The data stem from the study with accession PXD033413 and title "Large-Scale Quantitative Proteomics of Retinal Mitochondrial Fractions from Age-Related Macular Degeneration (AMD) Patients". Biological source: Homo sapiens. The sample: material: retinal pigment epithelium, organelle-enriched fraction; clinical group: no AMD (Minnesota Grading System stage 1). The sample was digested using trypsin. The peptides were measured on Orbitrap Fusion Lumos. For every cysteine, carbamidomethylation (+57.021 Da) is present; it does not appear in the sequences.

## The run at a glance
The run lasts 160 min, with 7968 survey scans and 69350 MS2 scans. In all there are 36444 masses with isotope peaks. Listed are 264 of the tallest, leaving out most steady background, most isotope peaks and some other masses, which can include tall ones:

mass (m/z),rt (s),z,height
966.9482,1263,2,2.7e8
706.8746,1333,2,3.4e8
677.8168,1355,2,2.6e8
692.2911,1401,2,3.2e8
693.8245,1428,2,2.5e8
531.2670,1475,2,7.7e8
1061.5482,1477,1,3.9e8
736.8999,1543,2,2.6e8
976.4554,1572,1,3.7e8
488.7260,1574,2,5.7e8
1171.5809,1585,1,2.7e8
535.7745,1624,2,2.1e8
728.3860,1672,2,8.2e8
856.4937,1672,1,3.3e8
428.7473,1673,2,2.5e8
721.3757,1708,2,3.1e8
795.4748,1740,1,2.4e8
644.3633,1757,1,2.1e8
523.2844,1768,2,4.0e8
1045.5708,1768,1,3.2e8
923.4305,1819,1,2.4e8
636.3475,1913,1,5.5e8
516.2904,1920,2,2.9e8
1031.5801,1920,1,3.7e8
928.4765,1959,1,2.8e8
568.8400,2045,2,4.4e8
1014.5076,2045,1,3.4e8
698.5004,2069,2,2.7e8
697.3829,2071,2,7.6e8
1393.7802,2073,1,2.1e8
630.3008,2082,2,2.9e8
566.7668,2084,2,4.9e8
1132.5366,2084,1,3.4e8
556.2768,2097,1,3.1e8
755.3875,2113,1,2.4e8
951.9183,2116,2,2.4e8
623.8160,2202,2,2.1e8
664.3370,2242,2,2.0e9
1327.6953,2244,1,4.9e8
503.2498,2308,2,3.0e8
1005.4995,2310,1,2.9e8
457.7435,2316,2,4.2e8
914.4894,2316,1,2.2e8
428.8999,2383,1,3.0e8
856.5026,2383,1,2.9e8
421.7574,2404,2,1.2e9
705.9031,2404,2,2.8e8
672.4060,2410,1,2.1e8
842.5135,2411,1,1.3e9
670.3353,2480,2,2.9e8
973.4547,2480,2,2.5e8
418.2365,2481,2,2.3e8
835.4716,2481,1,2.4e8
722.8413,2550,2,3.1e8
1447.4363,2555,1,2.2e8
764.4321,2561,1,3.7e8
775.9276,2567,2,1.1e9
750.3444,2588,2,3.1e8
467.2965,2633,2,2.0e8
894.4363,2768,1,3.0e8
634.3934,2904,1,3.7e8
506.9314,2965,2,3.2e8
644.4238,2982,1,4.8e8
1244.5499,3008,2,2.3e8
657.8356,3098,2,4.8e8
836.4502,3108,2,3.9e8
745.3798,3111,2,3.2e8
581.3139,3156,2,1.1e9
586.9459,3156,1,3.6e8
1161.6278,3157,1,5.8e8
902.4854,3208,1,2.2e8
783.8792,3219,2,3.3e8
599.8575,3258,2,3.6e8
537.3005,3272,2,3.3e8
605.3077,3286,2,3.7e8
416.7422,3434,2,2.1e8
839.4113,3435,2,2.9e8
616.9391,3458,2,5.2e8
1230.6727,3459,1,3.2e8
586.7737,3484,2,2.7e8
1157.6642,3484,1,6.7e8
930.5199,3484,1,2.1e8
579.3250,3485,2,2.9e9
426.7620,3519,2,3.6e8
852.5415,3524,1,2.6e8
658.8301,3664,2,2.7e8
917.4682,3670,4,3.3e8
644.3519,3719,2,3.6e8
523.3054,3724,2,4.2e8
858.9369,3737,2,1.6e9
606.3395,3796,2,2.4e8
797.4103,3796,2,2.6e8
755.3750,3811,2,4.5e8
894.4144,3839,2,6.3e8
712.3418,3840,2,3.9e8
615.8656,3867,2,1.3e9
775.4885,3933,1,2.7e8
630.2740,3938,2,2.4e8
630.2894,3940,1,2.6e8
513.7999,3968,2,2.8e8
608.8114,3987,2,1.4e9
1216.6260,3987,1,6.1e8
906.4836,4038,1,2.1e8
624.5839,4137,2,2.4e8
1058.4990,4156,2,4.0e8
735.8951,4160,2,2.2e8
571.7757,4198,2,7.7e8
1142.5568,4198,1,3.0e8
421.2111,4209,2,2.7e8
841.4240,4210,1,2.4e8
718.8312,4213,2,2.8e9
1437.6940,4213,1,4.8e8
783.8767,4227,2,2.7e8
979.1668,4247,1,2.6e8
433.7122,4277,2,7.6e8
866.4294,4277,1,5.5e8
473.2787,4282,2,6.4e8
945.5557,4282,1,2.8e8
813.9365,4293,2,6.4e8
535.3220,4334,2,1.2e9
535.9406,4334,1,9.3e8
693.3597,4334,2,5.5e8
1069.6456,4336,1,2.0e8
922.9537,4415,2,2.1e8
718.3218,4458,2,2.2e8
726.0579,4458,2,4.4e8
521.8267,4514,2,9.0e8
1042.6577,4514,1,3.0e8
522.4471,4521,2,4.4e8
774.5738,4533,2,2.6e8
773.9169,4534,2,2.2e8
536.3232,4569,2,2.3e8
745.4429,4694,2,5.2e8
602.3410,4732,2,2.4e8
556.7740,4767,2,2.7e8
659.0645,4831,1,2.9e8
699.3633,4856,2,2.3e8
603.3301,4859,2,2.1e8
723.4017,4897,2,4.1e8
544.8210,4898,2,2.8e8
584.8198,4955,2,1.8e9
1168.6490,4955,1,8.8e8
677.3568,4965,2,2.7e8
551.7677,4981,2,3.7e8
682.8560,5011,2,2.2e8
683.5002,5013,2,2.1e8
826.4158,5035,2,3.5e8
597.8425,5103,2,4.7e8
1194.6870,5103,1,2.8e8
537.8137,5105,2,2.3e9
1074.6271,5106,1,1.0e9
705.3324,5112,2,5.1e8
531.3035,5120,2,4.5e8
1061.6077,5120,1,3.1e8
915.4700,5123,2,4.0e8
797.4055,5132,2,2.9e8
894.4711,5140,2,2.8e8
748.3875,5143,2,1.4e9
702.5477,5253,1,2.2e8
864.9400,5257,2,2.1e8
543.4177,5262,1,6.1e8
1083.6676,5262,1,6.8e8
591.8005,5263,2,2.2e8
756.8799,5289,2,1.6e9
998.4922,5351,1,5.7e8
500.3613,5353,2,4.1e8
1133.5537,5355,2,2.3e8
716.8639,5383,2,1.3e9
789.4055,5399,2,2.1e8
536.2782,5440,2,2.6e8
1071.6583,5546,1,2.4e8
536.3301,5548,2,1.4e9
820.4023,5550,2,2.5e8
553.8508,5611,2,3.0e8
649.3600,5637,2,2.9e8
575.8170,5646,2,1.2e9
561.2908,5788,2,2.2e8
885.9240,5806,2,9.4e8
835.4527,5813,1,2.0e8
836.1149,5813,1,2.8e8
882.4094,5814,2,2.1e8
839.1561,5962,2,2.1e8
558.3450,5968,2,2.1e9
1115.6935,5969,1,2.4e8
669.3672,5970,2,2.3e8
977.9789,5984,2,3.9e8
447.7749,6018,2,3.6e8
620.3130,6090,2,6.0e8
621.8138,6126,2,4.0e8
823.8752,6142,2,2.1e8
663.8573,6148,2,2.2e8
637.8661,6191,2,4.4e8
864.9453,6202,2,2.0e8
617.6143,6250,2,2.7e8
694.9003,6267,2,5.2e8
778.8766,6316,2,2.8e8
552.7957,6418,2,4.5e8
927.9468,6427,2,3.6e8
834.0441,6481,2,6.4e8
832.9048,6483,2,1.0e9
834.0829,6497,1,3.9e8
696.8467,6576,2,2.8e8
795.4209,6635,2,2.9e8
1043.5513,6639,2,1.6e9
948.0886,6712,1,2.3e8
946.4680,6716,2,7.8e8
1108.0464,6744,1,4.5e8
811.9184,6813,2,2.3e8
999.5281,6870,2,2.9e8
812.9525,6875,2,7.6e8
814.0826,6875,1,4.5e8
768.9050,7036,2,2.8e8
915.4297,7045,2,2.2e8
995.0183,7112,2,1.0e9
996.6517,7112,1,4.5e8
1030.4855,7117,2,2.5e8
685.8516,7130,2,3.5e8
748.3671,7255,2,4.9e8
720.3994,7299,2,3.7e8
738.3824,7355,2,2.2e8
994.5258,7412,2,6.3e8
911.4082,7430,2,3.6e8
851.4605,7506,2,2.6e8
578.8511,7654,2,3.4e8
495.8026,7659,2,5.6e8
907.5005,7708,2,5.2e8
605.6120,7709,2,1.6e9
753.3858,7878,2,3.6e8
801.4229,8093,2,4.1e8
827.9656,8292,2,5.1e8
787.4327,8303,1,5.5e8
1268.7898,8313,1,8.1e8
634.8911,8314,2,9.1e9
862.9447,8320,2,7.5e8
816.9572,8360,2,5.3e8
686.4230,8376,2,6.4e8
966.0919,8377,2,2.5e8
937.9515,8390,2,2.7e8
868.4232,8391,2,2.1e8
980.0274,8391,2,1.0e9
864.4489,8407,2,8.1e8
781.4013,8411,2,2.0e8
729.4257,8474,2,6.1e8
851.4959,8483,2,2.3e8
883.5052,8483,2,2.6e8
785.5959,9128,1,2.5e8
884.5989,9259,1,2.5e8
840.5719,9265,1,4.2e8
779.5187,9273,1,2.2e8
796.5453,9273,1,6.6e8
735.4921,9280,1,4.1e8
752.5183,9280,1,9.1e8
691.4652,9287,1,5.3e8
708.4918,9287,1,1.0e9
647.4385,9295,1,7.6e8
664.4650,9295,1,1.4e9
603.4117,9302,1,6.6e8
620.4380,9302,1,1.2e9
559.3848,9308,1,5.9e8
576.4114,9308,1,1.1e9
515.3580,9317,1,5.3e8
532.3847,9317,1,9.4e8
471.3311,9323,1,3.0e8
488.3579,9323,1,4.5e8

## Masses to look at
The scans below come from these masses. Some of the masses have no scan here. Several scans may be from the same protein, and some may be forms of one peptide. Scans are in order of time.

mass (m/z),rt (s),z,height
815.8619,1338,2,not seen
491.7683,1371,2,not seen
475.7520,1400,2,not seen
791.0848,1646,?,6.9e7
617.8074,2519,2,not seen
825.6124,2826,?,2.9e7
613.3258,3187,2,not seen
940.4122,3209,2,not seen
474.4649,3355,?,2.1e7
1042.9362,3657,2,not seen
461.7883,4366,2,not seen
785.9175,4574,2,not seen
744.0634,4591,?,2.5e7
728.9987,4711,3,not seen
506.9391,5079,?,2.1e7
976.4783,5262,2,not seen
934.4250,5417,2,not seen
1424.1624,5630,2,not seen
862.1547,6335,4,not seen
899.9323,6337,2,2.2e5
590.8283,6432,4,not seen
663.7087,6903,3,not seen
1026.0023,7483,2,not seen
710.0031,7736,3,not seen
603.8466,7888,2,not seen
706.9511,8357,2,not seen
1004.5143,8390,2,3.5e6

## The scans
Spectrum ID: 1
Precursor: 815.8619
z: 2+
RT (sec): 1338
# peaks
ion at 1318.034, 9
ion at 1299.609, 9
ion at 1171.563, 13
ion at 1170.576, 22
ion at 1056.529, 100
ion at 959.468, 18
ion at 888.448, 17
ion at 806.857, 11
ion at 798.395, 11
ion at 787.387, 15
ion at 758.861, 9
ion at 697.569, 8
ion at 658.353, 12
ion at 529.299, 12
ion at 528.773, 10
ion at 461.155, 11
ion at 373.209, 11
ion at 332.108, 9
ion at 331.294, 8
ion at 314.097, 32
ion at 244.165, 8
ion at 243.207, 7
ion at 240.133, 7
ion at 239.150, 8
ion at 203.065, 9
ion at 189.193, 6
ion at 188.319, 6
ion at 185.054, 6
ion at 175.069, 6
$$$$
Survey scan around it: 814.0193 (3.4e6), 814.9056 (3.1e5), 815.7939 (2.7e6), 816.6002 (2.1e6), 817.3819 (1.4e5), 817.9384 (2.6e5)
Fragment annotation:
| m/z | ion |
|---|---|
| 175.069 | a2 |
| 185.054 | b2-H2O |
| 203.065 | b2 |
| 314.097 | b3-H2O |
| 332.108 | b3 |
| 373.209 | y3 |
| 461.155 | b4 |
| 528.773 | y9^2 |
| 529.299 | y4 |
| 658.353 | y5 |
| 787.387 | y6 |
| 806.857 | precursor-H2O^2 |
| 888.448 | y7 |
| 959.468 | y8 |
| 1056.529 | y9 |
| 1170.576 | y10 |
| 1299.609 | y11 |
ID: DSEENPATEERPEK 99%

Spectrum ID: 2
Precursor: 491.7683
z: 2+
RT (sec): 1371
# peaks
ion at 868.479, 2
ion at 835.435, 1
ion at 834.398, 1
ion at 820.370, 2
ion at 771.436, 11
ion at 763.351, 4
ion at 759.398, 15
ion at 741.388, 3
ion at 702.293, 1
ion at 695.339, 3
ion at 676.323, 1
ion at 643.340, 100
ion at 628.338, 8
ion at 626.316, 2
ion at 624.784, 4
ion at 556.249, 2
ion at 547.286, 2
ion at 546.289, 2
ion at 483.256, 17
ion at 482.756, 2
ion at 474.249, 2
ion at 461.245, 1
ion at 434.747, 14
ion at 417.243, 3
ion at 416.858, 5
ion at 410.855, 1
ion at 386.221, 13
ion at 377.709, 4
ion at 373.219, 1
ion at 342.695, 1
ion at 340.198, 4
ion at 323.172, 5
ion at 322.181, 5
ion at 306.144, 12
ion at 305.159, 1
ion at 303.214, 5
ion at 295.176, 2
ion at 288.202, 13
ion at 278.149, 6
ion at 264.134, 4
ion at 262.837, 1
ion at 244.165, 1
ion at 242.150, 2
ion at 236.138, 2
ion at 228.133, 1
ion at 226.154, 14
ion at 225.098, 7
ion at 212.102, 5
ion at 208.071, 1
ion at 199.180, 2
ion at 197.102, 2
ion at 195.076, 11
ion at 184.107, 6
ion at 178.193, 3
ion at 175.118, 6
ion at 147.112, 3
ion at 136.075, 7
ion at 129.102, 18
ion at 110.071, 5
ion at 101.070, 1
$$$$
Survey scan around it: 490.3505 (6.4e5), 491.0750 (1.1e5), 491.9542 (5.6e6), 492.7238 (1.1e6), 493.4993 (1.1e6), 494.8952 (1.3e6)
Fragment annotation:
| m/z | ion |
|---|---|
| 175.118 | y1 |
| 184.107 | a2 |
| 195.076 | b2-NH3 |
| 212.102 | b2 |
| 226.154 | internal PK |
| 288.202 | y2 |
| 323.172 | b3-NH3 |
| 340.198 | b3 |
| 377.709 | y6-NH3^2 |
| 386.221 | y6^2 |
| 417.243 | y3 |
| 434.747 | y7^2 |
| 483.256 | precursor-NH3^2 |
| 546.289 | y4 |
| 626.316 | y5-NH3 |
| 643.340 | y5 |
| 695.339 | b6 |
| 771.436 | y6 |
| 868.479 | y7 |
ID: NPKPEELR 99%

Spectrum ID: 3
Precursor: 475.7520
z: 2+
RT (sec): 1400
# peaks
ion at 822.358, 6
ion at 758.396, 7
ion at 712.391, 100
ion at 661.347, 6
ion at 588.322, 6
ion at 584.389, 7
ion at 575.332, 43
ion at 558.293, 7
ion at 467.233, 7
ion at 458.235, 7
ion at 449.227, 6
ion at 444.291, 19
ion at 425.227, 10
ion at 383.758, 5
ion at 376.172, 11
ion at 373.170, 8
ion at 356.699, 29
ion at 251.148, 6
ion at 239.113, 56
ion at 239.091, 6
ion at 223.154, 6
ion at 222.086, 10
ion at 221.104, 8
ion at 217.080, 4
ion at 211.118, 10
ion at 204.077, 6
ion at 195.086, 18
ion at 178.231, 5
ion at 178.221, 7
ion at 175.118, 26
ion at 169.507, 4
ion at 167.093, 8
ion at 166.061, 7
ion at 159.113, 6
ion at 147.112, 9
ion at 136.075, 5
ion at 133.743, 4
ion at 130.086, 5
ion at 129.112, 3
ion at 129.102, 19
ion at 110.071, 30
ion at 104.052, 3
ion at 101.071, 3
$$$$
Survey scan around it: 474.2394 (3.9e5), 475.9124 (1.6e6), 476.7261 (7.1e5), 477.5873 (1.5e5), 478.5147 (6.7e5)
Fragment annotation:
| m/z | ion |
|---|---|
| 104.052 | imm(M) |
| 110.071 | imm(H) |
| 129.112 | imm(R) |
| 175.118 | y1 |
| 211.118 | a2 |
| 221.104 | b2-H2O |
| 239.113 | b2 |
| 356.699 | y6^2 |
| 376.172 | b3 |
| 425.227 | y7^2 |
| 444.291 | y4 |
| 575.332 | y5 |
| 712.391 | y6 |
ID: THHMGVIR 99%

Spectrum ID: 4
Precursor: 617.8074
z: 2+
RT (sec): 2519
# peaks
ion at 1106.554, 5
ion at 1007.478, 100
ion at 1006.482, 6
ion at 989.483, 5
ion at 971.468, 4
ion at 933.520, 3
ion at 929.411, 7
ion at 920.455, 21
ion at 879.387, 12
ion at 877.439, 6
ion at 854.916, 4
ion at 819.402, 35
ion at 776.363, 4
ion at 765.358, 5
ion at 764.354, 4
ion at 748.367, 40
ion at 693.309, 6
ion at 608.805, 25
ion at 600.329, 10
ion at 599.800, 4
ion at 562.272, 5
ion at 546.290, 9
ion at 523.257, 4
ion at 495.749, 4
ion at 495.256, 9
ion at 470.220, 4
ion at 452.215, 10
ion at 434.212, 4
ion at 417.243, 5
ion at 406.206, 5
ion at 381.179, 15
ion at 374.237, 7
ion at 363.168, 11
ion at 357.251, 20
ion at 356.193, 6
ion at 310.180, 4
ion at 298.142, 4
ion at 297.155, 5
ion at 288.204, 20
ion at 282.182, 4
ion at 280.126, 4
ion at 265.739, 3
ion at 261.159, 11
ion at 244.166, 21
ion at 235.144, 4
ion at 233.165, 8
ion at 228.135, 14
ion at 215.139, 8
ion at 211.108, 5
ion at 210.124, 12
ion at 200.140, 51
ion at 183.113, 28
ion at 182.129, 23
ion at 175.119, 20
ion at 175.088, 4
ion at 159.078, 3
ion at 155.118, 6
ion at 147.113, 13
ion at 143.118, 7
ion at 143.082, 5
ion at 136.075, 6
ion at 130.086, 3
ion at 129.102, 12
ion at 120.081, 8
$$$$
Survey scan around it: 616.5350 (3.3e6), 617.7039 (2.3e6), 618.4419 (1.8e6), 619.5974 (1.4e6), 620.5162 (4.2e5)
Fragment annotation:
| m/z | ion |
|---|---|
| 175.119 | y1 |
| 200.140 | a2 |
| 210.124 | b2-H2O |
| 211.108 | b2-NH3 |
| 228.135 | b2 |
| 288.204 | y2 |
| 297.155 | b3-H2O |
| 298.142 | b3-NH3 |
| 417.243 | y3 |
| 452.215 | y8-NH3^2 |
| 470.220 | b5-NH3 |
| 546.290 | y4 |
| 608.805 | precursor-H2O^2 |
| 748.367 | y6 |
| 819.402 | y7 |
| 920.455 | y8 |
| 929.411 | b9-H2O |
| 989.483 | y9-H2O |
| 1007.478 | y9 |
| 1106.554 | y10 |
ID: QVSTAMAEEIR 99%

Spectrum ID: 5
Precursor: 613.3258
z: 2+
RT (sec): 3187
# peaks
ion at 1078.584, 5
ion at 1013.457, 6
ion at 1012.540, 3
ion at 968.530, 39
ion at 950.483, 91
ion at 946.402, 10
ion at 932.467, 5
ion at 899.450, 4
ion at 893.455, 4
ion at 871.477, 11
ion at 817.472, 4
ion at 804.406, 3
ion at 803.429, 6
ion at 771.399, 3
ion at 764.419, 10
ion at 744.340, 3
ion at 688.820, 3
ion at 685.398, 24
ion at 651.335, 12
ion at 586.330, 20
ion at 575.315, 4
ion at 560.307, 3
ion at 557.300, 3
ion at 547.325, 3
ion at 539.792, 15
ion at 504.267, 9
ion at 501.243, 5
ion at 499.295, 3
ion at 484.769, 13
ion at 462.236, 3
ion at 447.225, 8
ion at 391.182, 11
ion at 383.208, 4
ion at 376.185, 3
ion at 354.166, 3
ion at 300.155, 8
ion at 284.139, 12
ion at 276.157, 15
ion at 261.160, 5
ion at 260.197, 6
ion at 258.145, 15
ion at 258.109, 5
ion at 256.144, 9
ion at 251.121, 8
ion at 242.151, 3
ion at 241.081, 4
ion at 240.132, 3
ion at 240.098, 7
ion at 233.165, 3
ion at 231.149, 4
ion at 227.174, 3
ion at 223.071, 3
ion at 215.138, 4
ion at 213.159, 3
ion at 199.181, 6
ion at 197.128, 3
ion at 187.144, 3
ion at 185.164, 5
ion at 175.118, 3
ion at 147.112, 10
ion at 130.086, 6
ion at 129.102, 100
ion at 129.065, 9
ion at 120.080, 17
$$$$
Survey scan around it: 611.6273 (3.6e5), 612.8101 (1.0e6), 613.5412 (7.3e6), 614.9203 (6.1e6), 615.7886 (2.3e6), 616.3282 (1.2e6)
Fragment annotation:
| m/z | ion |
|---|---|
| 120.080 | imm(F) |
| 129.102 | y1-H2O |
| 130.086 | y1-NH3 |
| 147.112 | y1 |
| 258.145 | y2-H2O |
| 276.157 | y2 |
| 300.155 | internal GEI |
| 376.185 | internal FLD |
| 391.182 | y3 |
| 447.225 | internal GEIF |
| 462.236 | b4 |
| 504.267 | y4 |
| 539.792 | y9^2 |
| 547.325 | a5 |
| 557.300 | b5-H2O |
| 575.315 | b5 |
| 651.335 | y5 |
| 764.419 | y6 |
| 817.472 | b7-H2O |
| 893.455 | y7 |
| 932.467 | y8-H2O |
| 950.483 | b8 |
| 1078.584 | y9 |
ID: FKGEIFLDEK 99%

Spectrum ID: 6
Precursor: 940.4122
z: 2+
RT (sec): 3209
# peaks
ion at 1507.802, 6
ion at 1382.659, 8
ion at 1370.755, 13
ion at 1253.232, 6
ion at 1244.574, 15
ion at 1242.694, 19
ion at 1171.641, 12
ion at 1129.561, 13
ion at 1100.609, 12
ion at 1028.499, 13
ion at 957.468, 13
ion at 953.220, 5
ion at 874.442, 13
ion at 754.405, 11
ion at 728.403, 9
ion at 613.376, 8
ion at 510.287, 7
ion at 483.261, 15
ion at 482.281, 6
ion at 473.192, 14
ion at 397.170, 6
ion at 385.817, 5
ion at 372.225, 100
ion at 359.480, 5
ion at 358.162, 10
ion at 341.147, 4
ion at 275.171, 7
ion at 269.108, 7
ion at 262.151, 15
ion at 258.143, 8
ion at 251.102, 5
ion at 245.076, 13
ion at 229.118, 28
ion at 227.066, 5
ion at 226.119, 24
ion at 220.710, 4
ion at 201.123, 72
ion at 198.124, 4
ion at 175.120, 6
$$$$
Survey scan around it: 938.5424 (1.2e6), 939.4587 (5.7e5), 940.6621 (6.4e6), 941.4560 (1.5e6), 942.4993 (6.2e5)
Fragment annotation:
| m/z | ion |
|---|---|
| 198.124 | internal QP-CO |
| 201.123 | a2 |
| 226.119 | internal QP |
| 227.066 | internal ED-H2O |
| 229.118 | b2 |
| 245.076 | internal ED |
| 258.143 | y2-NH3 |
| 275.171 | y2 |
| 358.162 | b3 |
| 372.225 | y3 |
| 473.192 | b4 |
| 483.261 | y4-NH3 |
| 613.376 | y5 |
| 728.403 | y6 |
| 957.468 | y8 |
| 1028.499 | y9 |
| 1129.561 | y10 |
| 1244.574 | y11 |
ID: DIEDYDTADNDLQPQK 99%
Further peaks fit a co-eluting peptide: KLMHQAALLGQALQDSR/2 at m/z 940.51, with y1 175.120, y2 262.151, b4 510.287, y8 874.442, y10 1100.609, y11 1171.641, y14 1507.802

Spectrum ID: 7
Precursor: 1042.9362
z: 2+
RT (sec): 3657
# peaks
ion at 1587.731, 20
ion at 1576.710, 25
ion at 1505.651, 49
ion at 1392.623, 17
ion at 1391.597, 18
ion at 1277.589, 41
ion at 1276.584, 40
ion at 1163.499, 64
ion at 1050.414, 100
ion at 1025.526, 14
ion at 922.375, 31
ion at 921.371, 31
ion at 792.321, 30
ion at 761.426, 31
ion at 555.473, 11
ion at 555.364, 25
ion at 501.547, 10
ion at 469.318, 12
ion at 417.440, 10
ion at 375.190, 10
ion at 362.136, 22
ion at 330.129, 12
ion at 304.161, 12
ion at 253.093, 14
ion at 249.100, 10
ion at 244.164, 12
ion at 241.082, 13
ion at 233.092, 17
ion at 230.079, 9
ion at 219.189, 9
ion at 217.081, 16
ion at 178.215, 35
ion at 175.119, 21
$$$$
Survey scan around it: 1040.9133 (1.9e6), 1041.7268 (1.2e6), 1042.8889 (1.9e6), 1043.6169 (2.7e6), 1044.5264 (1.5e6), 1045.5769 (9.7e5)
Fragment annotation:
| m/z | ion |
|---|---|
| 175.119 | y1 |
| 217.081 | internal SE |
| 230.079 | internal NN[+0.9840] |
| 233.092 | b2-H2O |
| 304.161 | y2 |
| 330.129 | internal EEA |
| 362.136 | b3-H2O |
| 792.321 | y6 |
| 921.371 | y7 |
| 922.375 | b8 |
| 1050.414 | y8 |
| 1163.499 | y9 |
| 1276.584 | y10 |
| 1277.589 | y10 M+1 |
| 1391.597 | y11 |
| 1505.651 | y12 |
ID: YSEEANN[+0.9840]LIEECEQAER 90% or YSEEAN[+0.9840]NLIEECEQAER 5%
The site of the modification is ambiguous.

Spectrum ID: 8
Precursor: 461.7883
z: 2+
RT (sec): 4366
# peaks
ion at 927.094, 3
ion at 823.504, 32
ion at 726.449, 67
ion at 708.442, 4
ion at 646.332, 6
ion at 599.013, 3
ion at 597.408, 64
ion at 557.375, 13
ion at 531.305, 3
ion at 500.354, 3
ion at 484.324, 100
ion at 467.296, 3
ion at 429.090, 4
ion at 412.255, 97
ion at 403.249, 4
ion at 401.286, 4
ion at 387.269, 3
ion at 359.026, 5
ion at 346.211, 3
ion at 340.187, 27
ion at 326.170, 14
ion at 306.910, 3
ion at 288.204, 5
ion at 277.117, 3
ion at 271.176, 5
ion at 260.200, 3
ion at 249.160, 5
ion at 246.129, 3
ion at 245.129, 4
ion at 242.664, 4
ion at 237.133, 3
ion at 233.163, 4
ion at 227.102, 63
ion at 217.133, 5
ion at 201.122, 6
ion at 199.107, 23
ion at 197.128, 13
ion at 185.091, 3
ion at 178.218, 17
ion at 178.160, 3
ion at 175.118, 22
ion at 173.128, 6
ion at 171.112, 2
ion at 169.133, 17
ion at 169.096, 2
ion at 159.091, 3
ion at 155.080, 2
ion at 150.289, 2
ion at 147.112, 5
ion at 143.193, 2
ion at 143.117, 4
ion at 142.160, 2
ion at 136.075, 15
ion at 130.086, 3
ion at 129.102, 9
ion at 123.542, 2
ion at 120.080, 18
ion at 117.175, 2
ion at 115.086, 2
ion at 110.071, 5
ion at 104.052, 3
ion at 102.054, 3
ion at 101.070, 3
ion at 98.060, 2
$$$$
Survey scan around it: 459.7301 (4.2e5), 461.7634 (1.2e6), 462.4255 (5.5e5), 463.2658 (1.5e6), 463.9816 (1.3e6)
Fragment annotation:
| m/z | ion |
|---|---|
| 102.054 | imm(E) |
| 169.133 | a2 |
| 175.118 | y1 |
| 197.128 | b2 |
| 199.107 | internal PE-CO |
| 227.102 | internal PE |
| 242.664 | y4^2 |
| 271.176 | y2-NH3 |
| 288.204 | y2 |
| 326.170 | b3 |
| 340.187 | internal PEL |
| 387.269 | y3 |
| 403.249 | y7-H2O^2 |
| 412.255 | y7^2 |
| 467.296 | y4-NH3 |
| 484.324 | y4 |
| 597.408 | y5 |
| 708.442 | y6-H2O |
| 726.449 | y6 |
| 823.504 | y7 |
ID: VPELPVIR 99%

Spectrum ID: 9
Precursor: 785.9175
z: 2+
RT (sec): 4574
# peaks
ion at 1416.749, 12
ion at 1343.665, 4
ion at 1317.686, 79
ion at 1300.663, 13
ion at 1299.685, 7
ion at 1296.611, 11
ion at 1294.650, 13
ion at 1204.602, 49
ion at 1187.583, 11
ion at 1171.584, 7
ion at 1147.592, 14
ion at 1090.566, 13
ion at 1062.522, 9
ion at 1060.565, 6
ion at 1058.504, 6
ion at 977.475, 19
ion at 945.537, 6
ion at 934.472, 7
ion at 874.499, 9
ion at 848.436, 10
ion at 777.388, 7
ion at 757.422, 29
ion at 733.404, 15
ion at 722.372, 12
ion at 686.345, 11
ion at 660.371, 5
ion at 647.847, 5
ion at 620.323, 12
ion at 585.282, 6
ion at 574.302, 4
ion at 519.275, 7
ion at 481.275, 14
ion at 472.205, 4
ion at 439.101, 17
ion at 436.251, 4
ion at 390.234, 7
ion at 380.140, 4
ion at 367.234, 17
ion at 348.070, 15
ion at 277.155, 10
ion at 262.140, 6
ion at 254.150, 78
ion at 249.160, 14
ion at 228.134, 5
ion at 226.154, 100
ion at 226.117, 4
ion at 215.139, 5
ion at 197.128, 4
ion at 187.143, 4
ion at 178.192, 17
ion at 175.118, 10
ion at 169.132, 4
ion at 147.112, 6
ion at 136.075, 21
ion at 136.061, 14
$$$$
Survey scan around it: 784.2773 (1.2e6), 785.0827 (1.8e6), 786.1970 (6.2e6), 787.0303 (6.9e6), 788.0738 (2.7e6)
Fragment annotation: -
ID: unknown

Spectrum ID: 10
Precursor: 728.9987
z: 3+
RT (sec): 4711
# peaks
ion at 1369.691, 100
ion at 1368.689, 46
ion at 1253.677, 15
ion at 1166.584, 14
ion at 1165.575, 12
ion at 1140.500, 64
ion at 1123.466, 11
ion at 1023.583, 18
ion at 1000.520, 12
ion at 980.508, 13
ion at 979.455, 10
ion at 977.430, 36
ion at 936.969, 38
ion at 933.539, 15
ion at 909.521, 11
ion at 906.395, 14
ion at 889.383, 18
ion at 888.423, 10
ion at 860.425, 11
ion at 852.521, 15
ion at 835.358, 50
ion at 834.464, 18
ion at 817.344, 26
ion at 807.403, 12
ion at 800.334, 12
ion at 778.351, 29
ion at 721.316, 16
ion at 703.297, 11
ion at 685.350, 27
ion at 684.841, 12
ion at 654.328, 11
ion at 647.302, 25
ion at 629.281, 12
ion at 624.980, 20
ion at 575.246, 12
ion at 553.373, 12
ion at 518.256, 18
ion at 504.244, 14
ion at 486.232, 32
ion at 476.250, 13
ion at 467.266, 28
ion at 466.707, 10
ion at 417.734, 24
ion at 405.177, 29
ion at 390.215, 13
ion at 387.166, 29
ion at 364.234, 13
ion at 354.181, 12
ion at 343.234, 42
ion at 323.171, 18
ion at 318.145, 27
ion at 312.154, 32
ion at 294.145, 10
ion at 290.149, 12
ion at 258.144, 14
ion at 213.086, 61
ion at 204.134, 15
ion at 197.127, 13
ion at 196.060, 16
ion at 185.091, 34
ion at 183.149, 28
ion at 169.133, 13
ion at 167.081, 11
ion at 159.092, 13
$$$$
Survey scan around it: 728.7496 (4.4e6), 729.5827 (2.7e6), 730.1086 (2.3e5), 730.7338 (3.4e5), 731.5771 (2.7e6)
Fragment annotation:
| m/z | ion |
|---|---|
| 213.086 | b2-NH3 |
| 258.144 | y2-NH3 |
| 476.250 | internal IYAQ |
| 518.256 | y4 |
| 575.246 | b5-NH3 |
| 629.281 | y5-H2O |
| 647.302 | y5 |
| 703.297 | b6-H2O |
| 721.316 | b6 |
| 778.351 | y6 |
| 817.344 | b7-H2O |
| 835.358 | b7 |
| 889.383 | y7-NH3 |
| 906.395 | y7 |
| 977.430 | y8 |
| 1123.466 | y9-NH3 |
| 1140.500 | y9 |
ID: QTTNFENPIYAQMENEQK 90%
Further peaks fit a co-eluting peptide: LLHYLGHVMVNGPTTPIPVK/3 at m/z 729.41, with y3 343.234, b3 364.234, y5 553.373, b7 834.464, y8 852.521, y10 1023.583

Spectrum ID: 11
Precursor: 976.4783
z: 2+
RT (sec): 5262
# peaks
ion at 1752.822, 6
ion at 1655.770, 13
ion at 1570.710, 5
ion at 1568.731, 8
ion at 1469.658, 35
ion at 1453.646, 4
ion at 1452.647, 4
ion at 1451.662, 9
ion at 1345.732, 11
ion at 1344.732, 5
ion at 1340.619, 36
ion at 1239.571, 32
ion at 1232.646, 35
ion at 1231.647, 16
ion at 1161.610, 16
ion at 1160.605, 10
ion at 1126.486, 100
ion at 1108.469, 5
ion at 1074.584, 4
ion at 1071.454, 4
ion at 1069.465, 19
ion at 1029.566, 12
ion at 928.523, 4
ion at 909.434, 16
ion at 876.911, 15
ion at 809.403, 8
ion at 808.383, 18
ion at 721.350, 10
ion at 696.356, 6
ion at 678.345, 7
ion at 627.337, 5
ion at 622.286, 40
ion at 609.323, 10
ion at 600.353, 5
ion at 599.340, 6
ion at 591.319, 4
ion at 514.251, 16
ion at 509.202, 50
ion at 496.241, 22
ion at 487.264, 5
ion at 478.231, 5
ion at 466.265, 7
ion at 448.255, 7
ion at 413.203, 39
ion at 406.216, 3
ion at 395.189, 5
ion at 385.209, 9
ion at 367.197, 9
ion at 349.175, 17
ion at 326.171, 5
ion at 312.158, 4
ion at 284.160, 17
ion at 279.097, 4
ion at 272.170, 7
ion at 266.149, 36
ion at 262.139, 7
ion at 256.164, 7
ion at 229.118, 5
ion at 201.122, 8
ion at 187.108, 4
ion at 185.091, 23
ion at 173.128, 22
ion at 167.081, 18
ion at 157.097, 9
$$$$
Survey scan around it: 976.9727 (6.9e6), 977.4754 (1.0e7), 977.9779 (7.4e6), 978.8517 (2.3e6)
Fragment annotation:
| m/z | ion |
|---|---|
| 272.170 | y2 |
| 279.097 | b2 |
| 487.264 | y4 |
| 600.353 | y5 |
| 928.523 | y8 |
| 1029.566 | y9 |
| 1108.469 | b11-NH3 |
| 1160.605 | y10 |
| 1231.647 | y11 |
| 1344.732 | y12 |
ID: YDGSGQIAMTTNLLSQPR 90%
Further peaks fit a co-eluting peptide: SLPSVETLGCTSVICSDK/2 at m/z 976.97, with b2 201.122, y2 262.139, b4 385.209, y4 509.202, y5 622.286, y6 721.350, y7 808.383, y8 909.434, y9 1069.465, y10 1126.486, y11 1239.571, y12 1340.619, y13 1469.658, y14 1568.731, y15 1655.770, y16 1752.822

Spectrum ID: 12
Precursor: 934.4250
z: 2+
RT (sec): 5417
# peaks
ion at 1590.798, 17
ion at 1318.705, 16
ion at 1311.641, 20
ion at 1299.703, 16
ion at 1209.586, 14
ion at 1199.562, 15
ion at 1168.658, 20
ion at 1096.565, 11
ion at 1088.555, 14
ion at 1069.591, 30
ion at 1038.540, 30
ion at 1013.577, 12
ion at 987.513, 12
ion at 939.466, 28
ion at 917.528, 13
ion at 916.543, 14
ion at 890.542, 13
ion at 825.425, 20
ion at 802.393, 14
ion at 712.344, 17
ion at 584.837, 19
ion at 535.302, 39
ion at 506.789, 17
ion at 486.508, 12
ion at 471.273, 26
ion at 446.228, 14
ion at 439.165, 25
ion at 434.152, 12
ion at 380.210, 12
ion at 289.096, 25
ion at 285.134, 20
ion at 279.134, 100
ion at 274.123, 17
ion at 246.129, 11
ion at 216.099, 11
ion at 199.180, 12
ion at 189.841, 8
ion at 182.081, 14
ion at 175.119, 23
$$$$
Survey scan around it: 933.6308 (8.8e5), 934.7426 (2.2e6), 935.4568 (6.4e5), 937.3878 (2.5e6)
Fragment annotation:
| m/z | ion |
|---|---|
| 182.081 | y1 |
| 285.134 | b2 |
| 380.210 | b3-H2O |
| 434.152 | internal CLC |
| 712.344 | b6 |
| 825.425 | b7 |
| 939.466 | b8 |
| 1038.540 | b9 |
| 1311.641 | b11 |
ID: HFIEQGINVCLCQSY 99%

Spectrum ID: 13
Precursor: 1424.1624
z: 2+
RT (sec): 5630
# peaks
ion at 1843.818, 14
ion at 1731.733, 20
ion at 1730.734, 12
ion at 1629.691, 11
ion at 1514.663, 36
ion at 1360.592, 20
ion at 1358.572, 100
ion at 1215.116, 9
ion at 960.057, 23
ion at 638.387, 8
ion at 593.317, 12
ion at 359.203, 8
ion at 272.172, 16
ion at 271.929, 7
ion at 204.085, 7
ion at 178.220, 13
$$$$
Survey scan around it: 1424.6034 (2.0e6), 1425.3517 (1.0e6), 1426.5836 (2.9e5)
Fragment annotation:
| m/z | ion |
|---|---|
| 272.172 | y2 |
| 359.203 | y3 |
| 593.317 | y5 |
| 1358.572 | y11 |
| 1514.663 | y13 |
| 1629.691 | y14 |
| 1730.734 | y15 |
| 1731.733 | y15 M+1 |
| 1843.818 | y16 |
ID: IQSNVEGLYLTDGVPFSCCNPHSPR 90%

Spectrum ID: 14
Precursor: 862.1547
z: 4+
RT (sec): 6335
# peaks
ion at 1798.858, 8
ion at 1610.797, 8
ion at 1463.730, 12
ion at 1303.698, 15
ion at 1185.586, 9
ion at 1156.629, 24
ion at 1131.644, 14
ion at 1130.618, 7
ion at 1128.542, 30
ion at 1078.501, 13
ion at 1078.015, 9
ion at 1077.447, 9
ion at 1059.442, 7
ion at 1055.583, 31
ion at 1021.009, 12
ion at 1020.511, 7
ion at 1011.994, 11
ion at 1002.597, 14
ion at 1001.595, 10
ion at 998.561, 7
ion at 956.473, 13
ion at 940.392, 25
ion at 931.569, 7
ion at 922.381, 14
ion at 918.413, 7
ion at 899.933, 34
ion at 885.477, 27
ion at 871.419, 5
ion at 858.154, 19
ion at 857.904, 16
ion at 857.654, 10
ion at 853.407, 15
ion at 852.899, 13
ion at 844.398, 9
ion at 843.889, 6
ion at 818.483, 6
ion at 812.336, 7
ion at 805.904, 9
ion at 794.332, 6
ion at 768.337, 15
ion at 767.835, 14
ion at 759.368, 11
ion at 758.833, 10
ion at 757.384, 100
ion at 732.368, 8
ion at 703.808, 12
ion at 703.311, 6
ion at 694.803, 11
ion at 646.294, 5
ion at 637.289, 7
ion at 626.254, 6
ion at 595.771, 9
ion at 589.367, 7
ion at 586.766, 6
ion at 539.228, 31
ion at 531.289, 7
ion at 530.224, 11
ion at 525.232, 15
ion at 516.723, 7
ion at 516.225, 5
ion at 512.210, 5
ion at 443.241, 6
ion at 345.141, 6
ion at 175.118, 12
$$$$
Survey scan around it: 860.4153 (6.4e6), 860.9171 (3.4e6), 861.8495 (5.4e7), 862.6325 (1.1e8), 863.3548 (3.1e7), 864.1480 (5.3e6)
Fragment annotation:
| m/z | ion |
|---|---|
| 175.118 | y1 |
| 345.141 | internal TDQ |
| 443.241 | y7^2 |
| 512.210 | b5 |
| 530.224 | b9-H2O^2 |
| 531.289 | y4 |
| 539.228 | b9^2 |
| 586.766 | b10-H2O^2 |
| 595.771 | b10^2 |
| 626.254 | b6 |
| 637.289 | b11-H2O^2 |
| 646.294 | b11^2 |
| 694.803 | b12-H2O^2 |
| 703.808 | b12^2 |
| 732.368 | y12^2 |
| 757.384 | y6 |
| 758.833 | b13-H2O^2 |
| 767.835 | b13^2 |
| 768.337 | b13^2 M+1 |
| 805.904 | y13^2 |
| 812.336 | b7 |
| 843.889 | b15-H2O^2 |
| 844.398 | b15-H2O^2 M+1 |
| 857.654 | precursor-H2O^4 |
| 857.904 | precursor-NH3^4 |
| 858.154 | precursor-NH3^4 M+1 |
| 871.419 | y14^2 |
| 885.477 | y7 |
| 899.933 | y15^2 |
| 918.413 | b16^2 |
| 922.381 | b8-H2O |
| 940.392 | b8 |
| 956.473 | y16^2 |
| 998.561 | y8 |
| 1011.994 | y17-NH3^2 |
| 1020.511 | y17^2 |
| 1021.009 | y17^2 M+1 |
| 1055.583 | y9 |
| 1059.442 | b9-H2O |
| 1077.447 | b9 |
| 1078.015 | y18^2 |
| 1128.542 | y19^2 |
| 1156.629 | y10 |
| 1303.698 | y11 |
| 1463.730 | y12 |
| 1610.797 | y13 |
| 1798.858 | y15 |
ID: EGSTHNWQHITDQIGMFCFTGLKPEQVER 99%

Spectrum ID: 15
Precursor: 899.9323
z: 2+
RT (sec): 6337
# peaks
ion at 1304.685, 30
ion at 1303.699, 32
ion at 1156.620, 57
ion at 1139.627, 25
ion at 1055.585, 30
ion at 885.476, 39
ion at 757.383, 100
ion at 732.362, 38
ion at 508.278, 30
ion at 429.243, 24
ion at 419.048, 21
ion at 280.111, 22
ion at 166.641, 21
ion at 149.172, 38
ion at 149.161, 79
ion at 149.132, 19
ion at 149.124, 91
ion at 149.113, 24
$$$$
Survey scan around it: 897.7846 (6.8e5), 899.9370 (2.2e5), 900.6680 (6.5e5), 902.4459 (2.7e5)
Against scan 14, the neutral mass is about 1646.74 Da lighter. Recurring here: that scan's y6, y7, y9, y10, y11 and y12^2.
Fragment annotation:
| m/z | ion |
|---|---|
| 732.362 | y12^2 |
| 757.383 | y6 |
| 885.476 | y7 |
| 1055.585 | y9 |
| 1156.620 | y10 |
| 1303.699 | y11 |
ID: GMFCFTGLKPEQVER 90%

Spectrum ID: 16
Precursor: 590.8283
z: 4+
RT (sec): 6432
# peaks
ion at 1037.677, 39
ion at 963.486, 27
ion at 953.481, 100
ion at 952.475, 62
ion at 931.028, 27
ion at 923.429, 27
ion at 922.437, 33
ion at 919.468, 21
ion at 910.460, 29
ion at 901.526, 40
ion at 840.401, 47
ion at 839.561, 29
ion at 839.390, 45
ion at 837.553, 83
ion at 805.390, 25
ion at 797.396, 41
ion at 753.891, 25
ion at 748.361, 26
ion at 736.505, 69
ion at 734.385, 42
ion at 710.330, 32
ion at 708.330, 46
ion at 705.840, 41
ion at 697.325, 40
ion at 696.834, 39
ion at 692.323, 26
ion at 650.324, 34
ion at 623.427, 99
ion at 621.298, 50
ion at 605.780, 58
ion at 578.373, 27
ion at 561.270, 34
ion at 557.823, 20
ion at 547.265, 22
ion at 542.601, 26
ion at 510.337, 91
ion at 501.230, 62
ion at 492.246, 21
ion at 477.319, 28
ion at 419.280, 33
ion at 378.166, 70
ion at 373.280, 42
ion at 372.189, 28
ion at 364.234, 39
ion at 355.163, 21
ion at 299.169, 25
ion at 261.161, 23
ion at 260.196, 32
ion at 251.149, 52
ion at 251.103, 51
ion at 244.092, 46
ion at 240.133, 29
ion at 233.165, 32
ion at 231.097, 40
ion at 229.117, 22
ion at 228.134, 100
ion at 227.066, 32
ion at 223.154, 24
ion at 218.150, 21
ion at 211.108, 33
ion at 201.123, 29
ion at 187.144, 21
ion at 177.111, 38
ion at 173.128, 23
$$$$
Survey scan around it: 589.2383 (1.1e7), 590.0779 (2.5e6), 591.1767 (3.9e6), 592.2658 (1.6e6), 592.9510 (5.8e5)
Fragment annotation:
| m/z | ion |
|---|---|
| 187.144 | y3^2 |
| 227.066 | b2-NH3 |
| 244.092 | b2 |
| 260.196 | y2 |
| 355.163 | b3-NH3 |
| 364.234 | internal LLH |
| 372.189 | b3 |
| 373.280 | y3 |
| 419.280 | y7^2 |
| 477.319 | internal LLHL |
| 492.246 | internal QYLS |
| 501.230 | b4 |
| 510.337 | y4 |
| 547.265 | internal PPSHQ |
| 605.780 | b10^2 |
| 623.427 | y5 |
| 696.834 | b12-H2O^2 |
| 697.325 | b12-NH3^2 |
| 705.840 | b12^2 |
| 736.505 | y6 |
| 837.553 | y7 |
| 1037.677 | y9 |
ID: DQKEPPSHQYLSLTLLHLLK 99%

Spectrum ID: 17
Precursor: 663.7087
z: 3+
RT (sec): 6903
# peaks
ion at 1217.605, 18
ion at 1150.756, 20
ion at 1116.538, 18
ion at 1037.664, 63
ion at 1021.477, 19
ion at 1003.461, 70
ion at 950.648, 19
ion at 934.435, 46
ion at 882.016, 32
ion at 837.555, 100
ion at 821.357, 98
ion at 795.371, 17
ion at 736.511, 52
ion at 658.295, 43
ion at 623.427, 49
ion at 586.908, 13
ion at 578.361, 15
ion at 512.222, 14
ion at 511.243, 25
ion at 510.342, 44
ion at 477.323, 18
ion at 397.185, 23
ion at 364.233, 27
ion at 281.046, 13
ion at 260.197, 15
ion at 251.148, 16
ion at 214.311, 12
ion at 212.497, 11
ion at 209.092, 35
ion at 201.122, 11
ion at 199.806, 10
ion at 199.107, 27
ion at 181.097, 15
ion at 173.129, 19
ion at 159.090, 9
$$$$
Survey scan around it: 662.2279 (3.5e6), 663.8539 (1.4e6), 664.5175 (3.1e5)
Relative to scan 16, the neutral mass is about 371.18 Da lighter. Shared peaks include scan 16's y2, y4, y5, y6, y7 and y9.
Fragment annotation:
| m/z | ion |
|---|---|
| 173.129 | internal LS-CO |
| 199.107 | a2 |
| 201.122 | internal LS |
| 209.092 | b2-H2O |
| 251.148 | internal LH |
| 260.197 | y2 |
| 364.233 | internal LLH |
| 510.342 | y4 |
| 511.243 | b9-H2O^2 |
| 623.427 | y5 |
| 658.295 | b6-H2O |
| 736.511 | y6 |
| 821.357 | b7-H2O |
| 837.555 | y7 |
| 882.016 | y15^2 |
| 934.435 | b8-H2O |
| 950.648 | y8 |
| 1021.477 | b9-H2O |
| 1037.664 | y9 |
| 1150.756 | y10 |
ID: EPPSHQYLSLTLLHLLK 99%

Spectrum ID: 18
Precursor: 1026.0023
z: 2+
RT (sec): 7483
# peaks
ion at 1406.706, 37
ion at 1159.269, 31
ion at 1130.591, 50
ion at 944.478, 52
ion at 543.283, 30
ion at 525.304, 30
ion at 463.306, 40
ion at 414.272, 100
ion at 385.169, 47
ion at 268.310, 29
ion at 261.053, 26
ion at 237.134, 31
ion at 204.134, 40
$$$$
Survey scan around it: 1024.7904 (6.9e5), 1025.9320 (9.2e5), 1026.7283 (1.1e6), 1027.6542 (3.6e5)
Fragment annotation:
| m/z | ion |
|---|---|
| 204.134 | y2 |
| 385.169 | b4-H2O |
| 414.272 | y4 |
| 525.304 | y5-NH3 |
| 1130.591 | y10 |
| 1406.706 | y12 |
ID: DSLSLEFESVCLEQPIGK 90%

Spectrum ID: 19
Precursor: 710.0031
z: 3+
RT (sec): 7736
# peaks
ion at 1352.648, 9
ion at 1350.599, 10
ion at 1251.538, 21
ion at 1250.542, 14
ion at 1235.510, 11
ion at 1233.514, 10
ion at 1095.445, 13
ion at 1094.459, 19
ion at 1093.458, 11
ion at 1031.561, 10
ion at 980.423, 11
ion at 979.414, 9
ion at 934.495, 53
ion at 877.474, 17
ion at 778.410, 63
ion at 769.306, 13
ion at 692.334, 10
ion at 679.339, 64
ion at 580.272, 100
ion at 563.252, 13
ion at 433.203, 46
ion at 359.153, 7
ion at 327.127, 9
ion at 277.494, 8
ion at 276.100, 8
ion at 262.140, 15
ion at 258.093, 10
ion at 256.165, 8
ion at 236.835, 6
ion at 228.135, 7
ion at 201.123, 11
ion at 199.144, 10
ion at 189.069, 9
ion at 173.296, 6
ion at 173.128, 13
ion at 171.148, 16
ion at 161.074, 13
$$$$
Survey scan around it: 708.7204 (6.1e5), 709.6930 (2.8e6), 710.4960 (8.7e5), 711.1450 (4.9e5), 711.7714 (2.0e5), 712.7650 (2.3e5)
Fragment annotation:
| m/z | ion |
|---|---|
| 161.074 | a2 |
| 171.148 | internal VV-CO |
| 173.128 | internal SL-CO |
| 189.069 | b2 |
| 199.144 | internal VV |
| 201.123 | internal SL |
| 228.135 | internal LN |
| 256.165 | internal VGV |
| 258.093 | b3-H2O |
| 262.140 | y2 |
| 276.100 | b3 |
| 359.153 | y3-NH3 |
| 433.203 | y4 |
| 563.252 | y5-NH3 |
| 580.272 | y5 |
| 679.339 | y6 |
| 692.334 | y13^2 |
| 778.410 | y7 |
| 877.474 | y8 |
| 934.495 | y9 |
| 1095.445 | b10 |
| 1233.514 | b12-H2O |
| 1251.538 | b12 |
| 1350.599 | b13 |
ID: GMSLNLEPDNVGVVVFGNDK with an aluminium ion in place of three protons (+23.958 Da); the site is not settled 90%

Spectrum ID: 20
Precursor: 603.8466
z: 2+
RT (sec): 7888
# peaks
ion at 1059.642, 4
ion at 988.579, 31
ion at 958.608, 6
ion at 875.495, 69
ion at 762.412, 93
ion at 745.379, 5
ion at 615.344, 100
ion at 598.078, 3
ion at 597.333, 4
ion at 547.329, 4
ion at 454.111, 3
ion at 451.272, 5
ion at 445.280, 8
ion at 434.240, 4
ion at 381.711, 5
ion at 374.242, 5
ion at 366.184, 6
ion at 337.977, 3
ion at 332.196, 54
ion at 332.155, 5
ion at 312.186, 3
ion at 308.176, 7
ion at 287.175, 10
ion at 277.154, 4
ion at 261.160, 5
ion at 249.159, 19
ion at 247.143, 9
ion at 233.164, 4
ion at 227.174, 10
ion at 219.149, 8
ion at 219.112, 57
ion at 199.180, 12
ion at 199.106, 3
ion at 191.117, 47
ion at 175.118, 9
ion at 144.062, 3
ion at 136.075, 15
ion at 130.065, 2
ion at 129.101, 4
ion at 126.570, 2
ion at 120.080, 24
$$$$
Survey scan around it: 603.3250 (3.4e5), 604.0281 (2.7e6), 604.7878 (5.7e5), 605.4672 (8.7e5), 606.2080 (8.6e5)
Fragment annotation:
| m/z | ion |
|---|---|
| 120.080 | imm(F) |
| 175.118 | y1 |
| 191.117 | a2 |
| 199.106 | internal PT |
| 199.180 | internal LL-CO |
| 219.112 | b2 |
| 227.174 | internal LL |
| 233.164 | internal FL-CO |
| 261.160 | internal FL |
| 308.176 | y5^2 |
| 332.196 | b3 |
| 374.242 | internal FLL |
| 381.711 | y6^2 |
| 445.280 | b4 |
| 597.333 | y5-H2O |
| 615.344 | y5 |
| 745.379 | y6-NH3 |
| 762.412 | y6 |
| 875.495 | y7 |
| 988.579 | y8 |
ID: AFLLFPTIER 99%

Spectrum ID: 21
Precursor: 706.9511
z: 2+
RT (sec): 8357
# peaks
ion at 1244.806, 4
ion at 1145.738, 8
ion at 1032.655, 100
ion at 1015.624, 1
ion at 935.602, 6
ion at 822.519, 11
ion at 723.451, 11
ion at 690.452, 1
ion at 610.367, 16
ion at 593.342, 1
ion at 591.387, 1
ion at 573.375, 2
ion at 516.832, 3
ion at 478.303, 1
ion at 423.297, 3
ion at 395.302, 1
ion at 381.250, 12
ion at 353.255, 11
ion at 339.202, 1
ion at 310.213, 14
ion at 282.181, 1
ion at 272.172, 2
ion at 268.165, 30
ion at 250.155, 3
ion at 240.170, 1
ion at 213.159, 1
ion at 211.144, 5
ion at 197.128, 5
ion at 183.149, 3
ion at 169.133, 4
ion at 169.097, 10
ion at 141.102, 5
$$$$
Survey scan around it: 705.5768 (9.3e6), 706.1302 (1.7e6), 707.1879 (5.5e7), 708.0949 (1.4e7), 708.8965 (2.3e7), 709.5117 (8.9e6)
Fragment annotation:
| m/z | ion |
|---|---|
| 141.102 | a2 |
| 169.097 | b2 |
| 169.133 | internal PV-CO |
| 183.149 | internal LP-CO |
| 197.128 | internal PV |
| 211.144 | internal LP |
| 213.159 | internal VL |
| 240.170 | a3 |
| 250.155 | b3-H2O |
| 268.165 | b3 |
| 272.172 | y2 |
| 310.213 | internal PVL |
| 339.202 | internal PLQ |
| 353.255 | a4 |
| 381.250 | b4 |
| 423.297 | internal VLPL |
| 478.303 | b5 |
| 516.832 | y9^2 |
| 573.375 | y10^2 |
| 591.387 | b6 |
| 593.342 | y5-NH3 |
| 610.367 | y5 |
| 690.452 | b7 |
| 723.451 | y6 |
| 822.519 | y7 |
| 935.602 | y8 |
| 1015.624 | y9-NH3 |
| 1032.655 | y9 |
| 1145.738 | y10 |
| 1244.806 | y11 |
ID: APVLPLVLPLQPR 99%

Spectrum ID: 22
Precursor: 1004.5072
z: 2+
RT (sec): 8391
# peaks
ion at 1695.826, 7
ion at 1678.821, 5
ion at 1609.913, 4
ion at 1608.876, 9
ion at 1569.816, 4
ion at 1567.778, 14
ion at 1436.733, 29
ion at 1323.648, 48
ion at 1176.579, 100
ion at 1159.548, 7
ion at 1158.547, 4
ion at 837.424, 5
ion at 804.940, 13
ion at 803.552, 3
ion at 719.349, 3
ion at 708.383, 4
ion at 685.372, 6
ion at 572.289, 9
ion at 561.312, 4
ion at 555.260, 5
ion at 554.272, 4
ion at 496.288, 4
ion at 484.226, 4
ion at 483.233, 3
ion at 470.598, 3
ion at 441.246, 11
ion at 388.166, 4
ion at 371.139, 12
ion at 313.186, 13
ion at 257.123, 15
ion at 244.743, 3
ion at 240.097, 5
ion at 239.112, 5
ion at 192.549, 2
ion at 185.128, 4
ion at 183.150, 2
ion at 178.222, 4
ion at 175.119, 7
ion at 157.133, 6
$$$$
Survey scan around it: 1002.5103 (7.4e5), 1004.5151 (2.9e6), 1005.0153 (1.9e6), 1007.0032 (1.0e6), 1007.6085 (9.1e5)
Fragment annotation:
| m/z | ion |
|---|---|
| 157.133 | a2 |
| 175.119 | y1 |
| 185.128 | b2 |
| 257.123 | internal QQ |
| 313.186 | b3 |
| 388.166 | internal QQM |
| 441.246 | b4 |
| 554.272 | b5-H2O |
| 555.260 | b5-NH3 |
| 561.312 | y4 |
| 572.289 | b5 |
| 685.372 | b6 |
| 708.383 | y5 |
| 837.424 | y6 |
| 1159.548 | y9-NH3 |
| 1176.579 | y9 |
| 1323.648 | y10 |
| 1436.733 | y11 |
| 1567.778 | y12 |
| 1678.821 | y13-NH3 |
| 1695.826 | y13 |
ID: AIQQMLFPNQEFSWLR 99%

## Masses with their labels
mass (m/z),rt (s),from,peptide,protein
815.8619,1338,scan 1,DSEENPATEERPEK,STX18
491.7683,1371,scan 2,NPKPEELR,PALS1
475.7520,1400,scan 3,THHMGVIR,IBA57
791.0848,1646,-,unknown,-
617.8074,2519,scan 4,QVSTAMAEEIR,MFN2
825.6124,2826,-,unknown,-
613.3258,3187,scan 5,FKGEIFLDEK,PRXL2A
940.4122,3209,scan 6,DIEDYDTADNDLQPQK,GRK1
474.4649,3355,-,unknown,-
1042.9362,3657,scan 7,YSEEANN[+0.9840]LIEECEQAER (site uncertain),ERO1A
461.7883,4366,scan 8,VPELPVIR,LDAH
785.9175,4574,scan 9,unknown,-
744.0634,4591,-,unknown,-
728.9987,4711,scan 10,QTTNFENPIYAQMENEQK,LRP2
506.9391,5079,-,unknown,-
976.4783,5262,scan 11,YDGSGQIAMTTNLLSQPR,LRP2
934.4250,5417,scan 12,HFIEQGINVCLCQSY,GOT2
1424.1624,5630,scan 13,IQSNVEGLYLTDGVPFSCCNPHSPR,ROM1
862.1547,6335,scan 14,EGSTHNWQHITDQIGMFCFTGLKPEQVER,GOT2
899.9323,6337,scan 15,GMFCFTGLKPEQVER,GOT2
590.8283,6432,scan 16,DQKEPPSHQYLSLTLLHLLK,USP30
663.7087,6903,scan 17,EPPSHQYLSLTLLHLLK,USP30
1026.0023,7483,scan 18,DSLSLEFESVCLEQPIGK,GRK1
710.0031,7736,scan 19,"GMSLNLEPDNVGVVVFGNDK, carrying an aluminium ion in place of three protons (+23.958 Da) at an undetermined site",ATP5F1A
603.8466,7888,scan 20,AFLLFPTIER,LDAH
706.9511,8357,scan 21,APVLPLVLPLQPR,ROM1
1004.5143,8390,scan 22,AIQQMLFPNQEFSWLR,SLC38A3

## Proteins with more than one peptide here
- Scans 6 and 18: 2 peptides of Rhodopsin kinase GRK1 (GRK1, Q15835). These scans cover residues 52-69 and 91-106 of its 563 residues.
- Scans 8 and 20: 2 peptides of Lipid droplet-associated hydrolase (LDAH, Q9H6V9). These scans cover residues 152-169 of its 325 residues.
- Scans 10 and 11: 2 peptides of Low-density lipoprotein receptor-related protein 2 (LRP2, P98164). These scans cover residues 2621-2638 and 4589-4606 of its 4655 residues.
- Scans 12, 14 and 15: 3 peptides of Aspartate aminotransferase, mitochondrial (GOT2, P00505). These scans cover residues 263-277 and 365-393 of its 430 residues.
- Scans 13 and 21: 2 peptides of Rod outer segment membrane protein 1 (ROM1, Q03395). These scans cover residues 2-14 and 199-223 of its 351 residues.
- Scans 16 and 17: 2 peptides of Ubiquitin carboxyl-terminal hydrolase 30 (USP30, Q70CQ3). These scans cover residues 106-125 of its 517 residues.